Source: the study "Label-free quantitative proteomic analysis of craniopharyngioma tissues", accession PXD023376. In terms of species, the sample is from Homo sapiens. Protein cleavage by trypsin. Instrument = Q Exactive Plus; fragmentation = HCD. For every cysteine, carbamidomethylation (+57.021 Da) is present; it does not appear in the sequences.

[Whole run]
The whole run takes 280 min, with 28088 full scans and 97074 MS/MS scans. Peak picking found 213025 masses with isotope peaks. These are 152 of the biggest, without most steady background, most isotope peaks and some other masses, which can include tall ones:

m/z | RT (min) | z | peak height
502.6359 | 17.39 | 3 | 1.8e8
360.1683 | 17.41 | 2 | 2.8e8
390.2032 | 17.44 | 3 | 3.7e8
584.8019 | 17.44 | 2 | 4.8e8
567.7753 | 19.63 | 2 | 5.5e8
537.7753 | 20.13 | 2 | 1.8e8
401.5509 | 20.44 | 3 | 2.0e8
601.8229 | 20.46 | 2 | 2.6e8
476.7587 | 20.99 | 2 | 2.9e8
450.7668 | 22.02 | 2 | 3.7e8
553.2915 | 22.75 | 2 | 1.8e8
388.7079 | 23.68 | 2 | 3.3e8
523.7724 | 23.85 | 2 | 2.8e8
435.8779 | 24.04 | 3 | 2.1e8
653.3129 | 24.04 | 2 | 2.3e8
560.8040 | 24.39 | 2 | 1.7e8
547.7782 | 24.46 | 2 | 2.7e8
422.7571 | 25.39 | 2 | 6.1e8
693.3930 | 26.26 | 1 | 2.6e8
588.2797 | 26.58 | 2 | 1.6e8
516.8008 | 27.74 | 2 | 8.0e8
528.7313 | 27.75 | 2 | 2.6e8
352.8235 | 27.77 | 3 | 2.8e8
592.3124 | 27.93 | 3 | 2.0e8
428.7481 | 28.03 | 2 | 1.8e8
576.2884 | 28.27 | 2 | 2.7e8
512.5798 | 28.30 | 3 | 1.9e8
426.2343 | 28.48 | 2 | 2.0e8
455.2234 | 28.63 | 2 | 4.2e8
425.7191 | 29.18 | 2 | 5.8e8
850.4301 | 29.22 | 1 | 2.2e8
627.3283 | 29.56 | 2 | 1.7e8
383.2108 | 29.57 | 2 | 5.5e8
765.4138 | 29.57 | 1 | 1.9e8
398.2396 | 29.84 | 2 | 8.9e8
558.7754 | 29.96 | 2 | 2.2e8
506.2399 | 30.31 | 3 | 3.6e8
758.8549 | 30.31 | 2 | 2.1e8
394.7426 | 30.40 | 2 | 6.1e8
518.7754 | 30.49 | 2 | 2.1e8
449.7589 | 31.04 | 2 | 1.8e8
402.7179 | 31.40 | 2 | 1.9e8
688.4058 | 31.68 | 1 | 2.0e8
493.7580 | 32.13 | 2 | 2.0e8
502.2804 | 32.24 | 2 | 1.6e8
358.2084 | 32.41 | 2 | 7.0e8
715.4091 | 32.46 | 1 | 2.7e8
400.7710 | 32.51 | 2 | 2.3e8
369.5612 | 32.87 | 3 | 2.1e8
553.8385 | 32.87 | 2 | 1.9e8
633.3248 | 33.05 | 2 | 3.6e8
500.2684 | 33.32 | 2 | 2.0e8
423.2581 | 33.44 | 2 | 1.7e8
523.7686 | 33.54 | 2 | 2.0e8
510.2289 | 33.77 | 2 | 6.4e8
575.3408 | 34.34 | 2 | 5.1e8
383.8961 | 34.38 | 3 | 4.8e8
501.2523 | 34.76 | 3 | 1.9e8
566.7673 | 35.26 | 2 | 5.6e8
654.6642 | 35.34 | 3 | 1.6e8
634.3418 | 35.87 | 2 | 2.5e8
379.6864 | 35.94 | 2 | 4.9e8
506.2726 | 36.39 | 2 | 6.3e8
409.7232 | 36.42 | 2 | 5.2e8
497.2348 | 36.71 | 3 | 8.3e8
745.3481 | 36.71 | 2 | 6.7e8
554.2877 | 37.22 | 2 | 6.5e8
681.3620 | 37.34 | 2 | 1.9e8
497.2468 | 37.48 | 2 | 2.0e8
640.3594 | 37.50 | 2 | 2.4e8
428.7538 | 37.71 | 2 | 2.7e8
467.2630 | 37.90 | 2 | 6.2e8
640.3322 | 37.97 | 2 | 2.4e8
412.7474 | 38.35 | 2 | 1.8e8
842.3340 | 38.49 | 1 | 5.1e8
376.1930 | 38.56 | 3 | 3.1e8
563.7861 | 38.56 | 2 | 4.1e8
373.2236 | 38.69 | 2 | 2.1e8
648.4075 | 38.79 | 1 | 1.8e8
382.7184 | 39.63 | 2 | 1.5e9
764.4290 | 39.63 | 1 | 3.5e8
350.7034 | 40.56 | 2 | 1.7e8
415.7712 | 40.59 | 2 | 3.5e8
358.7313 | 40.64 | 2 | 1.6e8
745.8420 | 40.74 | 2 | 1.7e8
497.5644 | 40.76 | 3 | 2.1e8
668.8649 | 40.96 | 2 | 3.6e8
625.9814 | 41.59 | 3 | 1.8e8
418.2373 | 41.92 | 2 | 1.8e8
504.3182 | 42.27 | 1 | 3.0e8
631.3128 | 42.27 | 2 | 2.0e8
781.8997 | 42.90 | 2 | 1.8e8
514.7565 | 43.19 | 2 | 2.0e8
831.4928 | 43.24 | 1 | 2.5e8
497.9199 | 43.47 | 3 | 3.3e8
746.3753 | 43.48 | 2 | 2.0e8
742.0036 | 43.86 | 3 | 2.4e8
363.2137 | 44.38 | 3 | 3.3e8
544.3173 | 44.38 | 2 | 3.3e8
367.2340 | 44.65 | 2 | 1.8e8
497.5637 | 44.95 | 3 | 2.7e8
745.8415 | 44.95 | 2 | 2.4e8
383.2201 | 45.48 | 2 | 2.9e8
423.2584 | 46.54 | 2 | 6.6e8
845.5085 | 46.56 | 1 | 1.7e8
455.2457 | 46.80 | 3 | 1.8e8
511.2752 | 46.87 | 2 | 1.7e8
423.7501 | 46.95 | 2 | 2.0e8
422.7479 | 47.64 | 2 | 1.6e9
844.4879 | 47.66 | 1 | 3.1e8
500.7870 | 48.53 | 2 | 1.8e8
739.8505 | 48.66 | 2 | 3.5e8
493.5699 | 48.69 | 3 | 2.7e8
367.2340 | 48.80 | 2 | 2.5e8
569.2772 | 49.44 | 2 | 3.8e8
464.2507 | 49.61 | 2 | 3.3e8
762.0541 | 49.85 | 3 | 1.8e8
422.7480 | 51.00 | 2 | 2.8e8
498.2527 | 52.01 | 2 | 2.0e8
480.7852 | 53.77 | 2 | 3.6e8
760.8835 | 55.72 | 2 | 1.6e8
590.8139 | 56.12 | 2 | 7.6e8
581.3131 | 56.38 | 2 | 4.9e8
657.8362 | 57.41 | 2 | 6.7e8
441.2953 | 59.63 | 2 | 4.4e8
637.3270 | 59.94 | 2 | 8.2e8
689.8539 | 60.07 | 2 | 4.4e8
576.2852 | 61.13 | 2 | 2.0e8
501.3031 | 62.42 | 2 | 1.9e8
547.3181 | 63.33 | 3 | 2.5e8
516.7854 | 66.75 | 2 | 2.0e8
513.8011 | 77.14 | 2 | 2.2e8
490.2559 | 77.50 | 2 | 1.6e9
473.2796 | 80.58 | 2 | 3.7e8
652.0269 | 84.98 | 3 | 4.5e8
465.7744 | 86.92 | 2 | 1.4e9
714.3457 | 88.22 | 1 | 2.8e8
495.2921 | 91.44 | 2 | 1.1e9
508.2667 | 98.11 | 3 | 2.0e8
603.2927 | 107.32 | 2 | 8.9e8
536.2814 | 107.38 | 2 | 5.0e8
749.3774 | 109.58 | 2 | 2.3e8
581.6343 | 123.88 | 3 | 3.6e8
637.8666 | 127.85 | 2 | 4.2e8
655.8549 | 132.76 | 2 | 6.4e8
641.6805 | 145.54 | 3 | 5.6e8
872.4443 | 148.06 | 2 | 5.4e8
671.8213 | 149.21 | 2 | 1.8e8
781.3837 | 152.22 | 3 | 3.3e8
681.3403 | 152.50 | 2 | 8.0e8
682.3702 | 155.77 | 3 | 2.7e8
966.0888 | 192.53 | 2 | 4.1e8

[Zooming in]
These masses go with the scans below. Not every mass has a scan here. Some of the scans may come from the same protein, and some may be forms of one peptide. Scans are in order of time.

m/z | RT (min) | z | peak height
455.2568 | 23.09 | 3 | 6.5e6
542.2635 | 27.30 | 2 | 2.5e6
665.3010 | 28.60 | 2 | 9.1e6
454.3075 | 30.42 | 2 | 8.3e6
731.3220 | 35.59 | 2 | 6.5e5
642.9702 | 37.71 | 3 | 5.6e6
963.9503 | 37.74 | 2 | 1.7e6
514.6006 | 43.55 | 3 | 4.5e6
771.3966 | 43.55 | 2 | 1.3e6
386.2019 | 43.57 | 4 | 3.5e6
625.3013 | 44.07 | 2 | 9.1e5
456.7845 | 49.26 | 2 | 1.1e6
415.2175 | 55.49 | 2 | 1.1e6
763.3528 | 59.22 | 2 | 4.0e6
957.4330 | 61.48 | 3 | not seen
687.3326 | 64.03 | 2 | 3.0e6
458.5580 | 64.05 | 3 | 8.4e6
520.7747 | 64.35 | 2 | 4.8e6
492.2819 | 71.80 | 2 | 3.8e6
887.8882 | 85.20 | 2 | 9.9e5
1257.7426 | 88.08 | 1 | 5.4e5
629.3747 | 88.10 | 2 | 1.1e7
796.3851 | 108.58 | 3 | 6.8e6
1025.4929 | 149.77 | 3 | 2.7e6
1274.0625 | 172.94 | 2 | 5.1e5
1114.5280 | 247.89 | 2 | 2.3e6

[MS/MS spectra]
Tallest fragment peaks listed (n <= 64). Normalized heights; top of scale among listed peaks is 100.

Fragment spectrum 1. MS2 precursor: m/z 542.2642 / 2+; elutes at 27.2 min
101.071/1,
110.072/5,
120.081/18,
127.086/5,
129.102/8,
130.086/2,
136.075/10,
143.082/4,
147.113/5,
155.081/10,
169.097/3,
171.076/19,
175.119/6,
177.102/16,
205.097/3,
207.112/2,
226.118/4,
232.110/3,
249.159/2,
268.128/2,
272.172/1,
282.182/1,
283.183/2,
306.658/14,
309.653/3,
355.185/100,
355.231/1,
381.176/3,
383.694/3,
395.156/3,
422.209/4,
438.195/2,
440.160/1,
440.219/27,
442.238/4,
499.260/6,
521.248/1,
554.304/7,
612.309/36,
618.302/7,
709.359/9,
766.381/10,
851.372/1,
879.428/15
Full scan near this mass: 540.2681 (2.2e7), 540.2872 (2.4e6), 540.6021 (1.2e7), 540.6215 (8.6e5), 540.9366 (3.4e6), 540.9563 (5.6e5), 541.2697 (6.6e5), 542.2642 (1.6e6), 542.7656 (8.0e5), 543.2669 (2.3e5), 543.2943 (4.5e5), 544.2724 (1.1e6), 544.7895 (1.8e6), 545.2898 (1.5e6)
Fragment annotation:
120.081: immonium F
127.086: internal GP-CO
143.082: internal P[Oxidation]G-CO
155.081: internal GP
171.076: internal P[Oxidation]G
175.119: y1
177.102: a2
205.097: b2
268.128: internal P[Oxidation]GP
306.658: y6++
355.185: y7++
381.176: internal P[Oxidation]GPP[Oxidation]
383.694: y8++
438.195: internal P[Oxidation]GPP[Oxidation]G
440.219: y9++
442.238: y4
499.260: y5
612.309: y6
709.359: y7
766.381: y8
879.428: y9
Shortlist: {"GFP[Oxidation]GPP[Oxidation]GPP[Oxidation]GR": "70%"}
Source protein: Collagen alpha-5(IV) chain (COL4A5, P29400), if the peptide is right

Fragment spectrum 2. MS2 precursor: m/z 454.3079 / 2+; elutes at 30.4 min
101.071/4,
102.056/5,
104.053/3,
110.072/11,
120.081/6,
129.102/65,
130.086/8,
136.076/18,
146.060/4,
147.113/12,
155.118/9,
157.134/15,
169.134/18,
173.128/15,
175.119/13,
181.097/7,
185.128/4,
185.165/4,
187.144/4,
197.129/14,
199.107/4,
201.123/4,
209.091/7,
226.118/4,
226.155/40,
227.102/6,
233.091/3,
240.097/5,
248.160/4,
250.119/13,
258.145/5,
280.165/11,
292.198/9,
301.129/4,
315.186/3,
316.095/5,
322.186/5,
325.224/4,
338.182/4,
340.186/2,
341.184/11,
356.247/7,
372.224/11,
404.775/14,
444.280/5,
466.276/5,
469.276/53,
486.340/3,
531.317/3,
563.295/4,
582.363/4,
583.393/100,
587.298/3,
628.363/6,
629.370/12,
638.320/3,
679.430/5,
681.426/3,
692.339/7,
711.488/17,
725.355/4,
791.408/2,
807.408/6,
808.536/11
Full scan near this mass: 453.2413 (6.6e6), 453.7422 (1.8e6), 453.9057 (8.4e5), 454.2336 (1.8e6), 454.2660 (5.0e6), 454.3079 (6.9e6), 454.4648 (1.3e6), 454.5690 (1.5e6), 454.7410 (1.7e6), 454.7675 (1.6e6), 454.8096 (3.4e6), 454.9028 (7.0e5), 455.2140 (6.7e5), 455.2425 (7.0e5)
Fragment annotation:
169.134: a2
175.119: y1
197.129: b2
292.198: y5++
325.224: b3
356.247: y6++
404.775: y7++
486.340: y4
583.393: y5
711.488: y6
808.536: y7
Shortlist: {"VPKPVLVR": "99%"}
Source protein: Endosome/lysosome-associated apoptosis and autophagy regulator 1 (ELAPOR1, Q6UXG2)

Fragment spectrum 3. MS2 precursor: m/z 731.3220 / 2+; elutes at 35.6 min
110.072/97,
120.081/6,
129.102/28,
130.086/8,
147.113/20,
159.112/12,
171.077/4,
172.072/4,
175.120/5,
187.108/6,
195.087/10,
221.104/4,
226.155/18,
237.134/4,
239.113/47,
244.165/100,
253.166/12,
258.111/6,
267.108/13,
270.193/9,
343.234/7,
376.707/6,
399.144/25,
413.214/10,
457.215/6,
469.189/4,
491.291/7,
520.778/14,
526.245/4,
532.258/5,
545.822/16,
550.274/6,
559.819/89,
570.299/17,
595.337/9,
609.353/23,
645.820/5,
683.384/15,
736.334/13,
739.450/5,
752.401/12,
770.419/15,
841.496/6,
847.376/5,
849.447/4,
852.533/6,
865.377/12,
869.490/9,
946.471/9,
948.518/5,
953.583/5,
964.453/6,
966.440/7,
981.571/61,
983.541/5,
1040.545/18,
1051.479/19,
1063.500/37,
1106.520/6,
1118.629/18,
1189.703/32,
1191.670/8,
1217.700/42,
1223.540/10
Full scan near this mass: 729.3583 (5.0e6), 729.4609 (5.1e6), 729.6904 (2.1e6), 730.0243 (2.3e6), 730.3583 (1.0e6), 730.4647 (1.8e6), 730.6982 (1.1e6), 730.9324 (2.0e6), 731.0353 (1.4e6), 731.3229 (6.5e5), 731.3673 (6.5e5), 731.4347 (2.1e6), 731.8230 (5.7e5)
Fragment annotation:
110.072: immonium H
120.081: immonium F
129.102: y1-H2O
130.086: y1-NH3
147.113: y1
221.104: b2-H2O
239.113: b2
399.144: b3
469.189: internal PPCN
532.258: y9++
966.440: y8
1063.500: y9
1223.540: y10
Shortlist: {"THCPPCNPGFFK": "90%"}
Source protein: Endosome/lysosome-associated apoptosis and autophagy regulator 1 (ELAPOR1, Q6UXG2)
Apparently also in the isolation window: IRPTAVTLEHVPK, 2+, precursor 730.93. Ions: y2 244.165, b2 270.193, y3 343.234, b8 852.533, b9 981.571, b10 1118.629, y11 1191.670, b11 1217.700

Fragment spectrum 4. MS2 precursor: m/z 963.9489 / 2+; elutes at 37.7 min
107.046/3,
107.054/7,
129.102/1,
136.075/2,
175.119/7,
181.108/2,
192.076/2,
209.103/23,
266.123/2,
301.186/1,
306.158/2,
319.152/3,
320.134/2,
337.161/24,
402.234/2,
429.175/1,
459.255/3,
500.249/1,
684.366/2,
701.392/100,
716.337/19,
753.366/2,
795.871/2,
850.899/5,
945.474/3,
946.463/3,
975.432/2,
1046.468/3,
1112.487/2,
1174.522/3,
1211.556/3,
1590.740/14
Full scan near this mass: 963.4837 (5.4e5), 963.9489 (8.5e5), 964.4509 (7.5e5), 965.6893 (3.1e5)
Fragment annotation:
129.102: y1-H2O
136.075: immonium Y
181.108: a2
209.103: b2
266.123: internal HQ
319.152: b3-H2O
320.134: b3-NH3
337.161: b3
402.234: y4
459.255: y5
716.337: y7
753.366: b7
795.871: y15++
850.899: y16-H2O++
975.432: y9
1046.468: y10
1112.487: b10
1174.522: y11
1211.556: b11
1590.740: y15
Shortlist: {"AHQPYGVQACVPCGPGTK": "99%"}
Source protein: Endosome/lysosome-associated apoptosis and autophagy regulator 1 (ELAPOR1, Q6UXG2)

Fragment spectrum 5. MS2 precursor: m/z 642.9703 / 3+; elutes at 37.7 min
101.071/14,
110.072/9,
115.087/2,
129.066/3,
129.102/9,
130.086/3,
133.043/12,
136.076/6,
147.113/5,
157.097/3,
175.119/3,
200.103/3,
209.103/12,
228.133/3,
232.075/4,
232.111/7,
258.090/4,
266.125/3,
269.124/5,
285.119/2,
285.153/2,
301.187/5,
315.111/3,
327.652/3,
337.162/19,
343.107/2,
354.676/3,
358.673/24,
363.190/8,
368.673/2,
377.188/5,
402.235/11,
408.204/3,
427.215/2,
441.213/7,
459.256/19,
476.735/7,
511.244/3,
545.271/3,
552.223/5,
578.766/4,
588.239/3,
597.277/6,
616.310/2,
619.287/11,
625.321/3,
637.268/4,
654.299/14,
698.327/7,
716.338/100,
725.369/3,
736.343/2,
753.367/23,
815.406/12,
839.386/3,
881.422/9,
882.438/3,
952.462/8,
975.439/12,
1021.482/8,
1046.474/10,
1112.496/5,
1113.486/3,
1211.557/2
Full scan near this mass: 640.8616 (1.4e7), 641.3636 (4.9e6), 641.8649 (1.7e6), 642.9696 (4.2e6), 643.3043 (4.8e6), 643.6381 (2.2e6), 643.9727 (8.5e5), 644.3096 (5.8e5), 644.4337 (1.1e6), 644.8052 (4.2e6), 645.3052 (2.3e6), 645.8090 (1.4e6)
The same neutral mass as scan 4, in a different charge state and at about the same time. The peaks in common include that scan's b7, b10, b11, y4, y5, y7, y9 and y10.
Fragment annotation:
101.071: immonium Q
110.072: immonium H
129.102: y1-H2O
130.086: y1-NH3
133.043: immonium C(cam)
136.076: immonium Y
147.113: y1
157.097: internal GV
200.103: internal QA
209.103: b2
228.133: internal VQ
232.075: internal AC
258.090: internal PC
266.125: internal HQ
315.111: internal PCG
327.652: b6++
337.162: b3
358.673: y7++
368.673: b7-NH3++
377.188: b7++
402.235: y4
408.204: y8++
441.213: b8++
459.256: y5
476.735: b9++
545.271: internal PYGVQ
578.766: y11-H2O++
597.277: b5
616.310: internal PYGVQA
619.287: y6
637.268: b6-NH3
654.299: b6
698.327: y7-H2O
716.338: y7
725.369: a7
736.343: b7-NH3
753.367: b7
815.406: y8
881.422: b8
952.462: b9
975.439: y9
1046.474: y10
1112.496: b10
1211.557: b11
Shortlist: {"AHQPYGVQACVPCGPGTK": "99%"}
Source protein: Endosome/lysosome-associated apoptosis and autophagy regulator 1 (ELAPOR1, Q6UXG2)

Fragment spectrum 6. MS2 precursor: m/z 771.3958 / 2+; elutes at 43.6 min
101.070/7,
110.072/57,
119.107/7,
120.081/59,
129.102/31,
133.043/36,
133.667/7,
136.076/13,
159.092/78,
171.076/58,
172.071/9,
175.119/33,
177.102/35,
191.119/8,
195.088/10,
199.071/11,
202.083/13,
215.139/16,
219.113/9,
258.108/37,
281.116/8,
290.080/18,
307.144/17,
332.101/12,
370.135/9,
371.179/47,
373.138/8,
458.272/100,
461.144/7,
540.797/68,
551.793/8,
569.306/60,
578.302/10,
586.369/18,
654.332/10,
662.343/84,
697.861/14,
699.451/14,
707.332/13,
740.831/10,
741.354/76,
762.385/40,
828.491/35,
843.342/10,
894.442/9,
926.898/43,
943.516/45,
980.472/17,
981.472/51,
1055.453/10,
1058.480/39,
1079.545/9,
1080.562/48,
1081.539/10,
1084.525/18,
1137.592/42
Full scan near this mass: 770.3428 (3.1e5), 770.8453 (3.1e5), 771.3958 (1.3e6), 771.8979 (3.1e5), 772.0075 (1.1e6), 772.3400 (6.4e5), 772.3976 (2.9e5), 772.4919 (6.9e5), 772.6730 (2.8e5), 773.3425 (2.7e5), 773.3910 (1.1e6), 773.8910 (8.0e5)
Fragment annotation:
110.072: immonium H
120.081: immonium F
159.092: immonium W
175.119: y1
191.119: a2
195.088: internal GH
219.113: b2
458.272: y4
540.797: y9++
569.306: y10++
586.369: y5
662.343: y11++
697.861: y12++
699.451: y6
762.385: p-H2O++
828.491: y7
843.342: b7
943.516: y8
1080.562: y9
1084.525: b9
1137.592: y10
Shortlist: {"FAWGHDELKPVSR": "99%"}
Source protein: Endoplasmic reticulum mannosyl-oligosaccharide 1,2-alpha-mannosidase (MAN1B1, Q9UKM7)

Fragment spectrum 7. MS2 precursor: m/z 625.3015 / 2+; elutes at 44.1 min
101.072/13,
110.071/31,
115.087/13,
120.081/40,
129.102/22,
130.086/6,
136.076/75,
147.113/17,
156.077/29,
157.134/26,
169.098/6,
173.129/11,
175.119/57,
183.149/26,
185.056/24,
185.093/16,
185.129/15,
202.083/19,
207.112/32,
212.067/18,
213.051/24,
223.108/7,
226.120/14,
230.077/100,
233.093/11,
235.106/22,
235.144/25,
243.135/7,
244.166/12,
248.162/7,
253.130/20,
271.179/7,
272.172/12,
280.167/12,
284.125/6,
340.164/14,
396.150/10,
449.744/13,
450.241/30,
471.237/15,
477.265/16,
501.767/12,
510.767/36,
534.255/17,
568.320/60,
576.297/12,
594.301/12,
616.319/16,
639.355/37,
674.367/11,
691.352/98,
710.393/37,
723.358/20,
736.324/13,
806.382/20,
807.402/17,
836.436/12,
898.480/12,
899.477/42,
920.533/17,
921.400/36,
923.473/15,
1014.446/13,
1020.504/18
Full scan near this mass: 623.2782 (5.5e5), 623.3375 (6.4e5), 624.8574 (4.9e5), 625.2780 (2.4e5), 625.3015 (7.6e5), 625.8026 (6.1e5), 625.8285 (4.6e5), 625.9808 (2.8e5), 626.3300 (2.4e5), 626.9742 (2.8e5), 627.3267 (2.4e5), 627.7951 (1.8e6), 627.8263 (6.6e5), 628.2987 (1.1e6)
Fragment annotation:
110.071: immonium H
120.081: immonium F
156.077: y1
202.083: a2
212.067: b2-H2O
213.051: b2-NH3
230.077: b2
253.130: y2
340.164: y3
396.150: b4-H2O
471.237: internal FVHS
510.767: y9++
723.358: y6
836.436: y7
923.473: y8
Shortlist: {"DNPSIFVHSPH": "99%"}
Source protein: Lipopolysaccharide-responsive and beige-like anchor protein (LRBA, P50851)

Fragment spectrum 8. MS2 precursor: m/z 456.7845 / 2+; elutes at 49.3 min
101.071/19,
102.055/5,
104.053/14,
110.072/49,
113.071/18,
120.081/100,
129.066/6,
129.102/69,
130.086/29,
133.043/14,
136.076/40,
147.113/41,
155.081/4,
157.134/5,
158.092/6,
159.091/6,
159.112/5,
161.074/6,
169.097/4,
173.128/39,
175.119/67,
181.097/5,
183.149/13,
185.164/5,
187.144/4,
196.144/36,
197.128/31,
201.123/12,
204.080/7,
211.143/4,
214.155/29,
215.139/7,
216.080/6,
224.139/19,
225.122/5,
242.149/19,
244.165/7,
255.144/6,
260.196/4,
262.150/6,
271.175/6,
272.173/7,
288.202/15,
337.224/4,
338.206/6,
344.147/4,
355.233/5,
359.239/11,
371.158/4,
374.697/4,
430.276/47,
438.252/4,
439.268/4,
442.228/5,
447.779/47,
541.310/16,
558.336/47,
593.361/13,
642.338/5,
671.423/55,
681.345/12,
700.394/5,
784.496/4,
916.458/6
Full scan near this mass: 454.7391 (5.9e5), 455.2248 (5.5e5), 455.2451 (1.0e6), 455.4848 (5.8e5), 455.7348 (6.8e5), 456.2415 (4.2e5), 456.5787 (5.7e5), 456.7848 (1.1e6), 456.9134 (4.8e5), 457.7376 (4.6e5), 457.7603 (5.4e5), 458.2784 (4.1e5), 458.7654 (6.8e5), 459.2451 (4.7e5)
Fragment annotation:
101.071: a1
158.092: y1-NH3
175.119: y1
214.155: a2
224.139: b2-H2O
225.122: b2-NH3
242.149: b2
271.175: y2-NH3
288.202: y2
337.224: b3-H2O
338.206: b3-NH3
355.233: b3
359.239: y3
430.276: y4
447.779: p-H2O++
541.310: y5-NH3
558.336: y5
671.423: y6
784.496: y7
Shortlist: {"QLLQAALR": "99%"}
Source protein: Coiled-coil and C2 domain-containing protein 1A (CC2D1A, Q6P1N0)

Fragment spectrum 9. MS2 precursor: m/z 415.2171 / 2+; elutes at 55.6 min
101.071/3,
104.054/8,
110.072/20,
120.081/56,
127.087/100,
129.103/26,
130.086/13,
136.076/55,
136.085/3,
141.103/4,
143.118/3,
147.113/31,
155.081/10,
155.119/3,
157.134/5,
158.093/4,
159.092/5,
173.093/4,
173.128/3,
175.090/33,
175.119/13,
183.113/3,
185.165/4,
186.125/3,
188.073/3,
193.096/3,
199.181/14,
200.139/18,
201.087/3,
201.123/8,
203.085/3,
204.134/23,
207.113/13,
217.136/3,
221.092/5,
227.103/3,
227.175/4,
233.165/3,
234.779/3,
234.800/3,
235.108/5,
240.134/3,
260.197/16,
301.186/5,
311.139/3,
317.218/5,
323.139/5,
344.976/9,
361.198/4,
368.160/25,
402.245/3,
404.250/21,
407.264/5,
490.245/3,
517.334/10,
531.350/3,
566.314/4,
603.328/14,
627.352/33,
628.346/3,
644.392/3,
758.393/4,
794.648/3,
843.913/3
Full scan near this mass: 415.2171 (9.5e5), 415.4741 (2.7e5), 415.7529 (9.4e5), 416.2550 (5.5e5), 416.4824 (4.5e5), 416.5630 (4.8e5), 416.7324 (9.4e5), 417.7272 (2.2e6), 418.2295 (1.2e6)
Fragment annotation:
104.054: immonium M
120.081: immonium F
129.103: y1-H2O
130.086: y1-NH3
136.076: immonium Y
147.113: y1
175.090: a2
203.085: b2
260.197: y2
368.160: internal GYF
407.264: y3
627.352: y5
758.393: y6
Shortlist: {"AMGYFLK": "98%"}
Source protein: Lipopolysaccharide-responsive and beige-like anchor protein (LRBA, P50851)

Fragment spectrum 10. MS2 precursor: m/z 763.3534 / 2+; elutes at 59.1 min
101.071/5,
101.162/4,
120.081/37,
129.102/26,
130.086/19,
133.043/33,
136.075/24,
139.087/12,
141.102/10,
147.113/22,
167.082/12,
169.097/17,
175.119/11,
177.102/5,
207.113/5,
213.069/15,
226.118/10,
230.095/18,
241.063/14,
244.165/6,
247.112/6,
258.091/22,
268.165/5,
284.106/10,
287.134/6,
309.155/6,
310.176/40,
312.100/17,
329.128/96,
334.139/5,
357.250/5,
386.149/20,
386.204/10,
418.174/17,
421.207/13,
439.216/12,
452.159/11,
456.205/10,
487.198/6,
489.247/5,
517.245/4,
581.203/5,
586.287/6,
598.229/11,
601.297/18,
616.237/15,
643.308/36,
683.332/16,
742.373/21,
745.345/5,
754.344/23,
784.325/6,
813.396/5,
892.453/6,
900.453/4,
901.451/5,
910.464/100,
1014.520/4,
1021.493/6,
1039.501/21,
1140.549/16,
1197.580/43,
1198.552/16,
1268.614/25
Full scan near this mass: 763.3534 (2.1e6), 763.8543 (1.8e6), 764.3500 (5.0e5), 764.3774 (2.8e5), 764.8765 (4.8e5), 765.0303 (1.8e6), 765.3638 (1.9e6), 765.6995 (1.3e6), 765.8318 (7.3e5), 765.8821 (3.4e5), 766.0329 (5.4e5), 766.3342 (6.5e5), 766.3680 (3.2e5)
Fragment annotation:
120.081: immonium F
129.102: y1-H2O
130.086: y1-NH3
133.043: a1
136.075: immonium Y
141.102: internal PA-CO
147.113: y1
169.097: internal PA
226.118: internal PAG
230.095: a2
258.091: b2
268.165: internal PAV
310.176: y2
329.128: b3
334.139: internal GFE
386.149: b4
421.207: y3-H2O
439.216: y3
456.205: internal PAGTE
487.198: b5
586.287: y4
598.229: b6-H2O
601.297: internal PAVGFE
616.237: b6
643.308: y5
683.332: y13++
742.373: y6
754.344: p-H2O++
784.325: b8
892.453: y8-H2O
910.464: y8
1021.493: y9-H2O
1039.501: y9
1140.549: y10
1197.580: y11
1268.614: y12
Shortlist: {"CPAGTEPAVGFEYK": "99%"}
Source protein: Endosome/lysosome-associated apoptosis and autophagy regulator 1 (ELAPOR1, Q6UXG2)

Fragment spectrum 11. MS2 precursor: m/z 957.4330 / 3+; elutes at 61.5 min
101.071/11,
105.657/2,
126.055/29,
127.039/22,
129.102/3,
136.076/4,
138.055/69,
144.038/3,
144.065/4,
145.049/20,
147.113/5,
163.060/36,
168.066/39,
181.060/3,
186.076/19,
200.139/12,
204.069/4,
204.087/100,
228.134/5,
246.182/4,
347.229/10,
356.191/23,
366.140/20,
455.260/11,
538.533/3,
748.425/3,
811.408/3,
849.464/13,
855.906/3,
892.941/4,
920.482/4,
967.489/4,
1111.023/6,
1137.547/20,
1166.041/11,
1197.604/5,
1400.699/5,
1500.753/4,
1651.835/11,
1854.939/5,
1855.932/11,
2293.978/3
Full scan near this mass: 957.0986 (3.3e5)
Fragment annotation: -
Shortlist: not identified

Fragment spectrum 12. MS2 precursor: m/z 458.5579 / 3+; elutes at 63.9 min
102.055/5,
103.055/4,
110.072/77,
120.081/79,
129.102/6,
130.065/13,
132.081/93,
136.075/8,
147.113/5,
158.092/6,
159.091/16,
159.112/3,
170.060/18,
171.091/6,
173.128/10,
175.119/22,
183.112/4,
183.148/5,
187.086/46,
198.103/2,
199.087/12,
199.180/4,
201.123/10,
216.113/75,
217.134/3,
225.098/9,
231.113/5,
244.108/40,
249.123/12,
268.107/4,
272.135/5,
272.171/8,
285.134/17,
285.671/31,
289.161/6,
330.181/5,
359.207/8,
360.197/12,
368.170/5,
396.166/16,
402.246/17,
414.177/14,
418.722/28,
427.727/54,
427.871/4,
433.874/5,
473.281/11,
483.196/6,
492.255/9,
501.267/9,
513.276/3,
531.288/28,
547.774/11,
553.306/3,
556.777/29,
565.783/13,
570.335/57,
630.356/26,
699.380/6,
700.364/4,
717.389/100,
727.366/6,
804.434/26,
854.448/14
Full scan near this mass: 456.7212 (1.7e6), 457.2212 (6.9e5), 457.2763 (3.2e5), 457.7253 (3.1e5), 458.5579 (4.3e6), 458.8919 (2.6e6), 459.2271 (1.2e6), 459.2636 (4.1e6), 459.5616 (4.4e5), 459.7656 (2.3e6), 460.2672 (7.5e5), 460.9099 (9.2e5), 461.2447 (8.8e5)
Fragment annotation:
102.055: immonium E
110.072: immonium H
120.081: immonium F
158.092: y1-NH3
159.091: immonium W
175.119: y1
216.113: a2
225.098: internal HS
244.108: b2
272.135: y2-NH3
285.134: internal FH
289.161: y2
396.166: internal EFH-H2O
402.246: y3
414.177: internal EFH
418.722: y7-H2O++
427.727: y7++
492.255: y8-H2O++
513.276: y4-H2O
531.288: y4
556.777: y9-H2O++
565.783: y9++
630.356: y5
699.380: y6-H2O
700.364: y6-NH3
717.389: y6
854.448: y7
Shortlist: {"GWEFHSVELNR": "99%"}
Source protein: Endosome/lysosome-associated apoptosis and autophagy regulator 1 (ELAPOR1, Q6UXG2)
Apparently also in the isolation window: ISFPIGQR, 2+, precursor 459.26. Ions: b2 201.123, y3 360.197, y4 473.281, y5 570.335, y7 804.434

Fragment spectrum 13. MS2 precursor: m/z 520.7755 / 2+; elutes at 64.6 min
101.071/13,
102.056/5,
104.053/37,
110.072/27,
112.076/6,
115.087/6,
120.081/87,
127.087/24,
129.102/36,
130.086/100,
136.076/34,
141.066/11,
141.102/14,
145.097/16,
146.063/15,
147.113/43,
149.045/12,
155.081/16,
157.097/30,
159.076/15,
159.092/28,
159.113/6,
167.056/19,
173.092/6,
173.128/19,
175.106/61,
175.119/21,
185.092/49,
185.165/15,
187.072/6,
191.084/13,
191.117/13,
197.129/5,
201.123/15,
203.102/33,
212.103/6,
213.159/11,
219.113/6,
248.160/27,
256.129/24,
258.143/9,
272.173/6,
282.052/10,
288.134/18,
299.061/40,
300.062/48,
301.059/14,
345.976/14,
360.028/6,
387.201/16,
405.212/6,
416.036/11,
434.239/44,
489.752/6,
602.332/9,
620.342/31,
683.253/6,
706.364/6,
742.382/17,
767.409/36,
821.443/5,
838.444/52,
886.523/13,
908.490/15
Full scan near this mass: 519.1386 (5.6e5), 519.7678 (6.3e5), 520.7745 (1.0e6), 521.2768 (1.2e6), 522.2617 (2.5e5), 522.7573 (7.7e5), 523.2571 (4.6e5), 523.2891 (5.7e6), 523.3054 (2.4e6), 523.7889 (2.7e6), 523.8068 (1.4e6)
Fragment annotation:
120.081: immonium F
129.102: y1-H2O
130.086: y1-NH3
145.097: internal TA-CO
147.113: y1
155.081: internal TA-H2O
159.092: immonium W
173.092: internal TA
175.106: a2
185.092: b2-H2O
191.117: internal AF-CO
203.102: b2
219.113: internal AF
248.160: y2
256.129: b3-H2O
288.134: internal WT
387.201: internal VWT
405.212: internal AFSV
434.239: y3
602.332: y5-H2O
620.342: y5
767.409: y6
838.444: y7
Shortlist: {"TTAFSVWTK": "99%"}
Source protein: Endosome/lysosome-associated apoptosis and autophagy regulator 1 (ELAPOR1, Q6UXG2)

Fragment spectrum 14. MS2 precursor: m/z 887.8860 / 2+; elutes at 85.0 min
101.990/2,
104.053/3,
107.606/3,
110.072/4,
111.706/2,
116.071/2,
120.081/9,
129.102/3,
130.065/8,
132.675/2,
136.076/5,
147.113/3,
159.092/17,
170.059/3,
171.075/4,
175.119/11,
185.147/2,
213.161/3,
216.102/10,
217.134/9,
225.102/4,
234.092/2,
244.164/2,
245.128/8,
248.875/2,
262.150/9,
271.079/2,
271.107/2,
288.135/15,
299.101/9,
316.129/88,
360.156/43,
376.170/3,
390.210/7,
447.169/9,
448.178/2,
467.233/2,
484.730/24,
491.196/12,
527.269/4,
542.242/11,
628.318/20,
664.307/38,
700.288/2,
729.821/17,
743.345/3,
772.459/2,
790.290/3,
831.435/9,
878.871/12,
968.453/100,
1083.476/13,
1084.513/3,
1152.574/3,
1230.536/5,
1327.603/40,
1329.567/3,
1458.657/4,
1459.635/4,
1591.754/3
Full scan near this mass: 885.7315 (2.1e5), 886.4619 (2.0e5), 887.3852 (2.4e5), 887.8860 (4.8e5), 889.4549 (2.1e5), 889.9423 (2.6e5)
Fragment annotation: -
Shortlist: no confident match

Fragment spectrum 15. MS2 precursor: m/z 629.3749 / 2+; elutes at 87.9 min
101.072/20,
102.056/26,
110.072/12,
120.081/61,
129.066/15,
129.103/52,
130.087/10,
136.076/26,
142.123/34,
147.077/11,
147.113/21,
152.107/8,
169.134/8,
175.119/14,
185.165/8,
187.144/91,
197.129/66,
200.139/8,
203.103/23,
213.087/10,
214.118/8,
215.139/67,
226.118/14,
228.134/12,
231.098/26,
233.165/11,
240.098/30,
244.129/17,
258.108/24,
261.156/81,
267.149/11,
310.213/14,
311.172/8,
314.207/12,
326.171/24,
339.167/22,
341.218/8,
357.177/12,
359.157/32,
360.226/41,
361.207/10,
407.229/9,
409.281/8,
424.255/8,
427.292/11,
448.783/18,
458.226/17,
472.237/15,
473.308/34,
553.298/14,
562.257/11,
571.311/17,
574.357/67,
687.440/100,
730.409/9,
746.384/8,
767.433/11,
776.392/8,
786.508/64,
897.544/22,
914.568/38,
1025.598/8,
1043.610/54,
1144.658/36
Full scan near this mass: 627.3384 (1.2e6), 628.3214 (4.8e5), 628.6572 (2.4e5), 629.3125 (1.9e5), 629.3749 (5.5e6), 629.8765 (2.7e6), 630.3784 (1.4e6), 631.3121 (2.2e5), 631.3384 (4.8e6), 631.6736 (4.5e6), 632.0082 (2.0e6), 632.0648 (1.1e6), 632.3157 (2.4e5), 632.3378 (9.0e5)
Fragment annotation:
102.056: immonium E
129.103: y1-H2O
130.087: y1-NH3
147.113: y1
187.144: a2
197.129: b2-H2O
215.139: b2
326.171: b3-H2O
339.167: internal LEN-H2O
341.218: internal NLL
357.177: internal LEN
448.783: y8-H2O++
458.226: b4
553.298: b5-H2O
571.311: b5
574.357: y5
687.440: y6
897.544: y8-NH3
914.568: y8
1025.598: y9-H2O
1043.610: y9
Shortlist: {"TLENLLASIRK": "90%"}
Source protein: Coiled-coil and C2 domain-containing protein 1A (CC2D1A, Q6P1N0)

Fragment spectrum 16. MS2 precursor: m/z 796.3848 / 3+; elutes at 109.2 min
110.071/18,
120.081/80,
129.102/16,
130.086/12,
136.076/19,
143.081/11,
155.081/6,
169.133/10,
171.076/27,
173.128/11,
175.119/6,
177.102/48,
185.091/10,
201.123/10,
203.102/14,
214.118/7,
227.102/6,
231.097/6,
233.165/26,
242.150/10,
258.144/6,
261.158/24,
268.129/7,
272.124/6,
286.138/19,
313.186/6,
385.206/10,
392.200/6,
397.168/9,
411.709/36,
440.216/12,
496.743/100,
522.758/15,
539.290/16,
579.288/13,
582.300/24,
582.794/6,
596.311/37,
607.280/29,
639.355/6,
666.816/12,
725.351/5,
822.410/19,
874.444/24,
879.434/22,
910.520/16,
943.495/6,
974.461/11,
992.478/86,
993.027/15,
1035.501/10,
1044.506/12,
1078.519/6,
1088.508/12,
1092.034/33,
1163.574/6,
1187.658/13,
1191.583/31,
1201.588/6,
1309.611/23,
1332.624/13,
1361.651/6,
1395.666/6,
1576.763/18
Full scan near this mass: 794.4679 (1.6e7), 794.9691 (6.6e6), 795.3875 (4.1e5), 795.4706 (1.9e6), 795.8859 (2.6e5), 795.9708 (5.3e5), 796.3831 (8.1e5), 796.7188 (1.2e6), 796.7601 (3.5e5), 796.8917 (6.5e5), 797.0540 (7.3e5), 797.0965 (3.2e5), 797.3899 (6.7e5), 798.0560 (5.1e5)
Fragment annotation:
110.071: immonium H
120.081: immonium F
143.081: internal P[Oxidation]G-CO
155.081: internal PG
171.076: internal P[Oxidation]G
175.119: y1
177.102: a2
227.102: internal PE
268.129: internal P[Oxidation]GP
397.168: internal P[Oxidation]GPE
411.709: y8++
440.216: y9++
496.743: y10++
539.290: y5
579.288: y6-NH3
596.311: y6
607.280: internal P[Oxidation]GLEGH
725.351: y7
822.410: y8
879.434: y9
974.461: y10-H2O
992.478: y10
1035.501: y21++
1078.519: b11
1092.034: y22++
1163.574: a12
1191.583: b12
1309.611: y13
1395.666: b14
1576.763: y16
Shortlist: {"GFP[Oxidation]GLEGHPGLP[Oxidation]GFP[Oxidation]GPEGPP[Oxidation]GPR": "65%"}
Source protein: Collagen alpha-5(IV) chain (COL4A5, P29400), if the peptide is right

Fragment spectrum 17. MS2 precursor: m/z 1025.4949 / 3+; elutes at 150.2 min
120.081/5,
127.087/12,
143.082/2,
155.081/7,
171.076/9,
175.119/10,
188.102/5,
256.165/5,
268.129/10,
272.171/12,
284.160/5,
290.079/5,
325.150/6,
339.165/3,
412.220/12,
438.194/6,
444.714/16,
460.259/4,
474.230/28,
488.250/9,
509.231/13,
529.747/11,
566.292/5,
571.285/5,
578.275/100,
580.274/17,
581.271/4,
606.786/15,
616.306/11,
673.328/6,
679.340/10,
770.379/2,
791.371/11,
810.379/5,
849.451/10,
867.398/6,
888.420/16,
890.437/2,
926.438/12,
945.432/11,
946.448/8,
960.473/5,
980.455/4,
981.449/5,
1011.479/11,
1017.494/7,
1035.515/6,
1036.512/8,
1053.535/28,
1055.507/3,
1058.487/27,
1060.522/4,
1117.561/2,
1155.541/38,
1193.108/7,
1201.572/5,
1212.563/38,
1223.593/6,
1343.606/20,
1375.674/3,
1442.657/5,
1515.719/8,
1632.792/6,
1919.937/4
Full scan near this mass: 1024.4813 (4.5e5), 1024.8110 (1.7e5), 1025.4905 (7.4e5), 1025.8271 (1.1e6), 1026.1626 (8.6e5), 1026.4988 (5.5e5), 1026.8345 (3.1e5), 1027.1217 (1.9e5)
Fragment annotation:
120.081: immonium F
127.087: internal GP-CO
143.082: internal AA
155.081: internal GP
171.076: internal P[Oxidation]G
175.119: y1
268.129: internal GPP[Oxidation]
284.160: internal P[Oxidation]GI
325.150: internal GPP[Oxidation]G
339.165: internal P[Oxidation]PGA
412.220: internal P[Oxidation]GIQ
438.194: internal P[Oxidation]GP[Oxidation]PG
444.714: y8++
474.230: y4
488.250: b5
509.231: internal P[Oxidation]GP[Oxidation]PGA
529.747: y10++
566.292: internal P[Oxidation]GIQGP
578.275: y11++
606.786: y12++
616.306: b6
673.328: b7
770.379: b8
791.371: y7
888.420: y8
926.438: y19++
945.432: y9
946.448: y20-NH3++
1011.479: y21++
1035.515: b11-H2O
1036.512: b11-NH3
1053.535: b11
1058.487: y10
1155.541: y11
1201.572: y25++
1212.563: y12
1223.593: b13
1343.606: y13
1442.657: y14
1632.792: b18
1919.937: b21
Shortlist: {"GFP[Oxidation]GIQGPP[Oxidation]GLP[Oxidation]GP[Oxidation]PGAAVMGPP[Oxidation]GPP[Oxidation]GFP[Oxidation]GER": "40%"}
Source protein: Collagen alpha-5(IV) chain (COL4A5, P29400), if the peptide is right

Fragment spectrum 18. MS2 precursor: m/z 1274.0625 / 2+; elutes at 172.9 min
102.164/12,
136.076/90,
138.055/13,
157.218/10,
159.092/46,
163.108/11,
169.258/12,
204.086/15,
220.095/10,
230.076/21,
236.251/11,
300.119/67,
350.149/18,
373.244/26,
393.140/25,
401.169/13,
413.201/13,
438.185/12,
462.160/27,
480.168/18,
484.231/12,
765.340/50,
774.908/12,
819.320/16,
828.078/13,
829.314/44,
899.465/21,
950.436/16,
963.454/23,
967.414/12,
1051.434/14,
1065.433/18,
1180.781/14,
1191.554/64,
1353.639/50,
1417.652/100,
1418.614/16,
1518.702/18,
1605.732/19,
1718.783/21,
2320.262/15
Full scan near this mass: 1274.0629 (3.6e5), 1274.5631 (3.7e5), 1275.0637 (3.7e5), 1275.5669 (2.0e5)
Fragment annotation:
136.076: immonium Y
159.092: immonium W
230.076: b2
350.149: internal YW
393.140: b3
462.160: b4-H2O
480.168: b4
829.314: b6
899.465: y8-CH4SO
963.454: y8
1191.554: y10
1417.652: y12
1518.702: y13
1605.732: y14
1718.783: y15
Shortlist: {"NDYSYWLSTPEPMPM[Oxidation]SM[Oxidation]QPLK": "80%"}
Source protein: Collagen alpha-5(IV) chain (COL4A5, P29400), if the peptide is right

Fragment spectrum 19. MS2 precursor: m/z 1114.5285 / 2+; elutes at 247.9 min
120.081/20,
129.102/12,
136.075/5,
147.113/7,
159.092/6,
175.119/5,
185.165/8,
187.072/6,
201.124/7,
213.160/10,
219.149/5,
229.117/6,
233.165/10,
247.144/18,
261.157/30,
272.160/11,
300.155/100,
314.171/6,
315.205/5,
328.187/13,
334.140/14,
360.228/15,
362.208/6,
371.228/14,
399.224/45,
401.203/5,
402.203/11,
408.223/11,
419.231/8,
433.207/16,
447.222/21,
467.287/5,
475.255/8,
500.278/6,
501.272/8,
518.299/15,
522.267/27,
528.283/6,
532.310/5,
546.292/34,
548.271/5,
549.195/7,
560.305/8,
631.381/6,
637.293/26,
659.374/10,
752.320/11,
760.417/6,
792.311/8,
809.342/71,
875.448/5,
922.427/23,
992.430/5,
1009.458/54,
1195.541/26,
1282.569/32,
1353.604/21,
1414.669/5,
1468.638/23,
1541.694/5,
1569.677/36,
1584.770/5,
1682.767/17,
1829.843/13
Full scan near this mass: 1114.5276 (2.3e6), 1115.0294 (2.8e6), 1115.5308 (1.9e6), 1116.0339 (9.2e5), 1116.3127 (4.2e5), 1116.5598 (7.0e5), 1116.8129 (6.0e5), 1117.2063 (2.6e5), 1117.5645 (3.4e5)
Fragment annotation:
120.081: immonium F
129.102: y1-H2O
147.113: y1
159.092: immonium W
185.165: internal IV-CO
187.072: b2
201.124: internal SI
213.160: internal IV
219.149: internal VF-CO
229.117: internal DI
247.144: internal VF
261.157: y2
272.160: a3
300.155: b3
328.187: internal DIV
360.228: internal IVF
362.208: internal FLT
371.228: a4
399.224: b4
401.203: internal LTDA
408.223: y3
475.255: internal DIVF
518.299: a5
522.267: y4
528.283: b5-H2O
546.292: b5
631.381: a6
637.293: y5
659.374: b6
752.320: y6
760.417: b7
792.311: y7-NH3
809.342: y7
875.448: b8
922.427: y8
992.430: y9-NH3
1009.458: y9
1195.541: y10
1282.569: y11
1353.604: y12
1468.638: y13
1569.677: y14
1682.767: y15
1829.843: y16
Shortlist: {"ADIVFLTDASWSIGDDNFNK": "99%"}
Source protein: Collagen alpha-1(XII) chain (COL12A1, Q99715)

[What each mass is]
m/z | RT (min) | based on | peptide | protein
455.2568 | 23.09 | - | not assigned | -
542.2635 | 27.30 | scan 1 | GFP[Oxidation]GPP[Oxidation]GPP[Oxidation]GR (uncertain) | COL4A5, if the peptide is right
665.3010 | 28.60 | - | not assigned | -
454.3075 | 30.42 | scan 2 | VPKPVLVR | ELAPOR1
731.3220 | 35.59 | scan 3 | THCPPCNPGFFK | ELAPOR1
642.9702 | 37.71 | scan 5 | AHQPYGVQACVPCGPGTK | ELAPOR1
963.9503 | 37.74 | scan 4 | AHQPYGVQACVPCGPGTK | ELAPOR1
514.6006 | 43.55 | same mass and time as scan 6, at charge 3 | FAWGHDELKPVSR | MAN1B1
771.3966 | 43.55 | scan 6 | FAWGHDELKPVSR | MAN1B1
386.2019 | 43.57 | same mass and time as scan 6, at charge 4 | FAWGHDELKPVSR | MAN1B1
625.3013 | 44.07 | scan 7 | DNPSIFVHSPH | LRBA
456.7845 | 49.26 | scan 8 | QLLQAALR | CC2D1A
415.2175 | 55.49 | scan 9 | AMGYFLK | LRBA
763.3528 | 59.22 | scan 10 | CPAGTEPAVGFEYK | ELAPOR1
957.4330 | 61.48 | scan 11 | not assigned | -
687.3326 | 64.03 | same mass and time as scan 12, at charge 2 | GWEFHSVELNR | ELAPOR1
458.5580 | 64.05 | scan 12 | GWEFHSVELNR | ELAPOR1
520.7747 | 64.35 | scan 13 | TTAFSVWTK | ELAPOR1
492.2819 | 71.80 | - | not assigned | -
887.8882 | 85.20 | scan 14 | not assigned | -
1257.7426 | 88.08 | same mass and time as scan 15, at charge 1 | TLENLLASIRK | CC2D1A
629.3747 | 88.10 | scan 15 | TLENLLASIRK | CC2D1A
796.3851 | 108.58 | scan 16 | GFP[Oxidation]GLEGHPGLP[Oxidation]GFP[Oxidation]GPEGPP[Oxidation]GPR (uncertain) | COL4A5, if the peptide is right
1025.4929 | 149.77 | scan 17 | GFP[Oxidation]GIQGPP[Oxidation]GLP[Oxidation]GP[Oxidation]PGAAVMGPP[Oxidation]GPP[Oxidation]GFP[Oxidation]GER (only a guess) | COL4A5, if the peptide is right
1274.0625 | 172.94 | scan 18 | NDYSYWLSTPEPMPM[Oxidation]SM[Oxidation]QPLK (uncertain) | COL4A5, if the peptide is right
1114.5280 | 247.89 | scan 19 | ADIVFLTDASWSIGDDNFNK | COL12A1

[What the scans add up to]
- Scans 2, 3, 4, 5, 10, 12 and 13: 6 peptides of Endosome/lysosome-associated apoptosis and autophagy regulator 1 (ELAPOR1, Q6UXG2). These scans cover residues 227-237, 246-262, 377-388, 411-424 and 629-646 of its 1013 residues.
- Scans 7 and 9: 2 peptides of Lipopolysaccharide-responsive and beige-like anchor protein (LRBA, P50851). These scans cover residues 438-448 and 742-748 of its 2863 residues.
- Scans 8 and 15: 2 peptides of Coiled-coil and C2 domain-containing protein 1A (CC2D1A, Q6P1N0). These scans cover residues 172-182 and 503-510 of its 951 residues.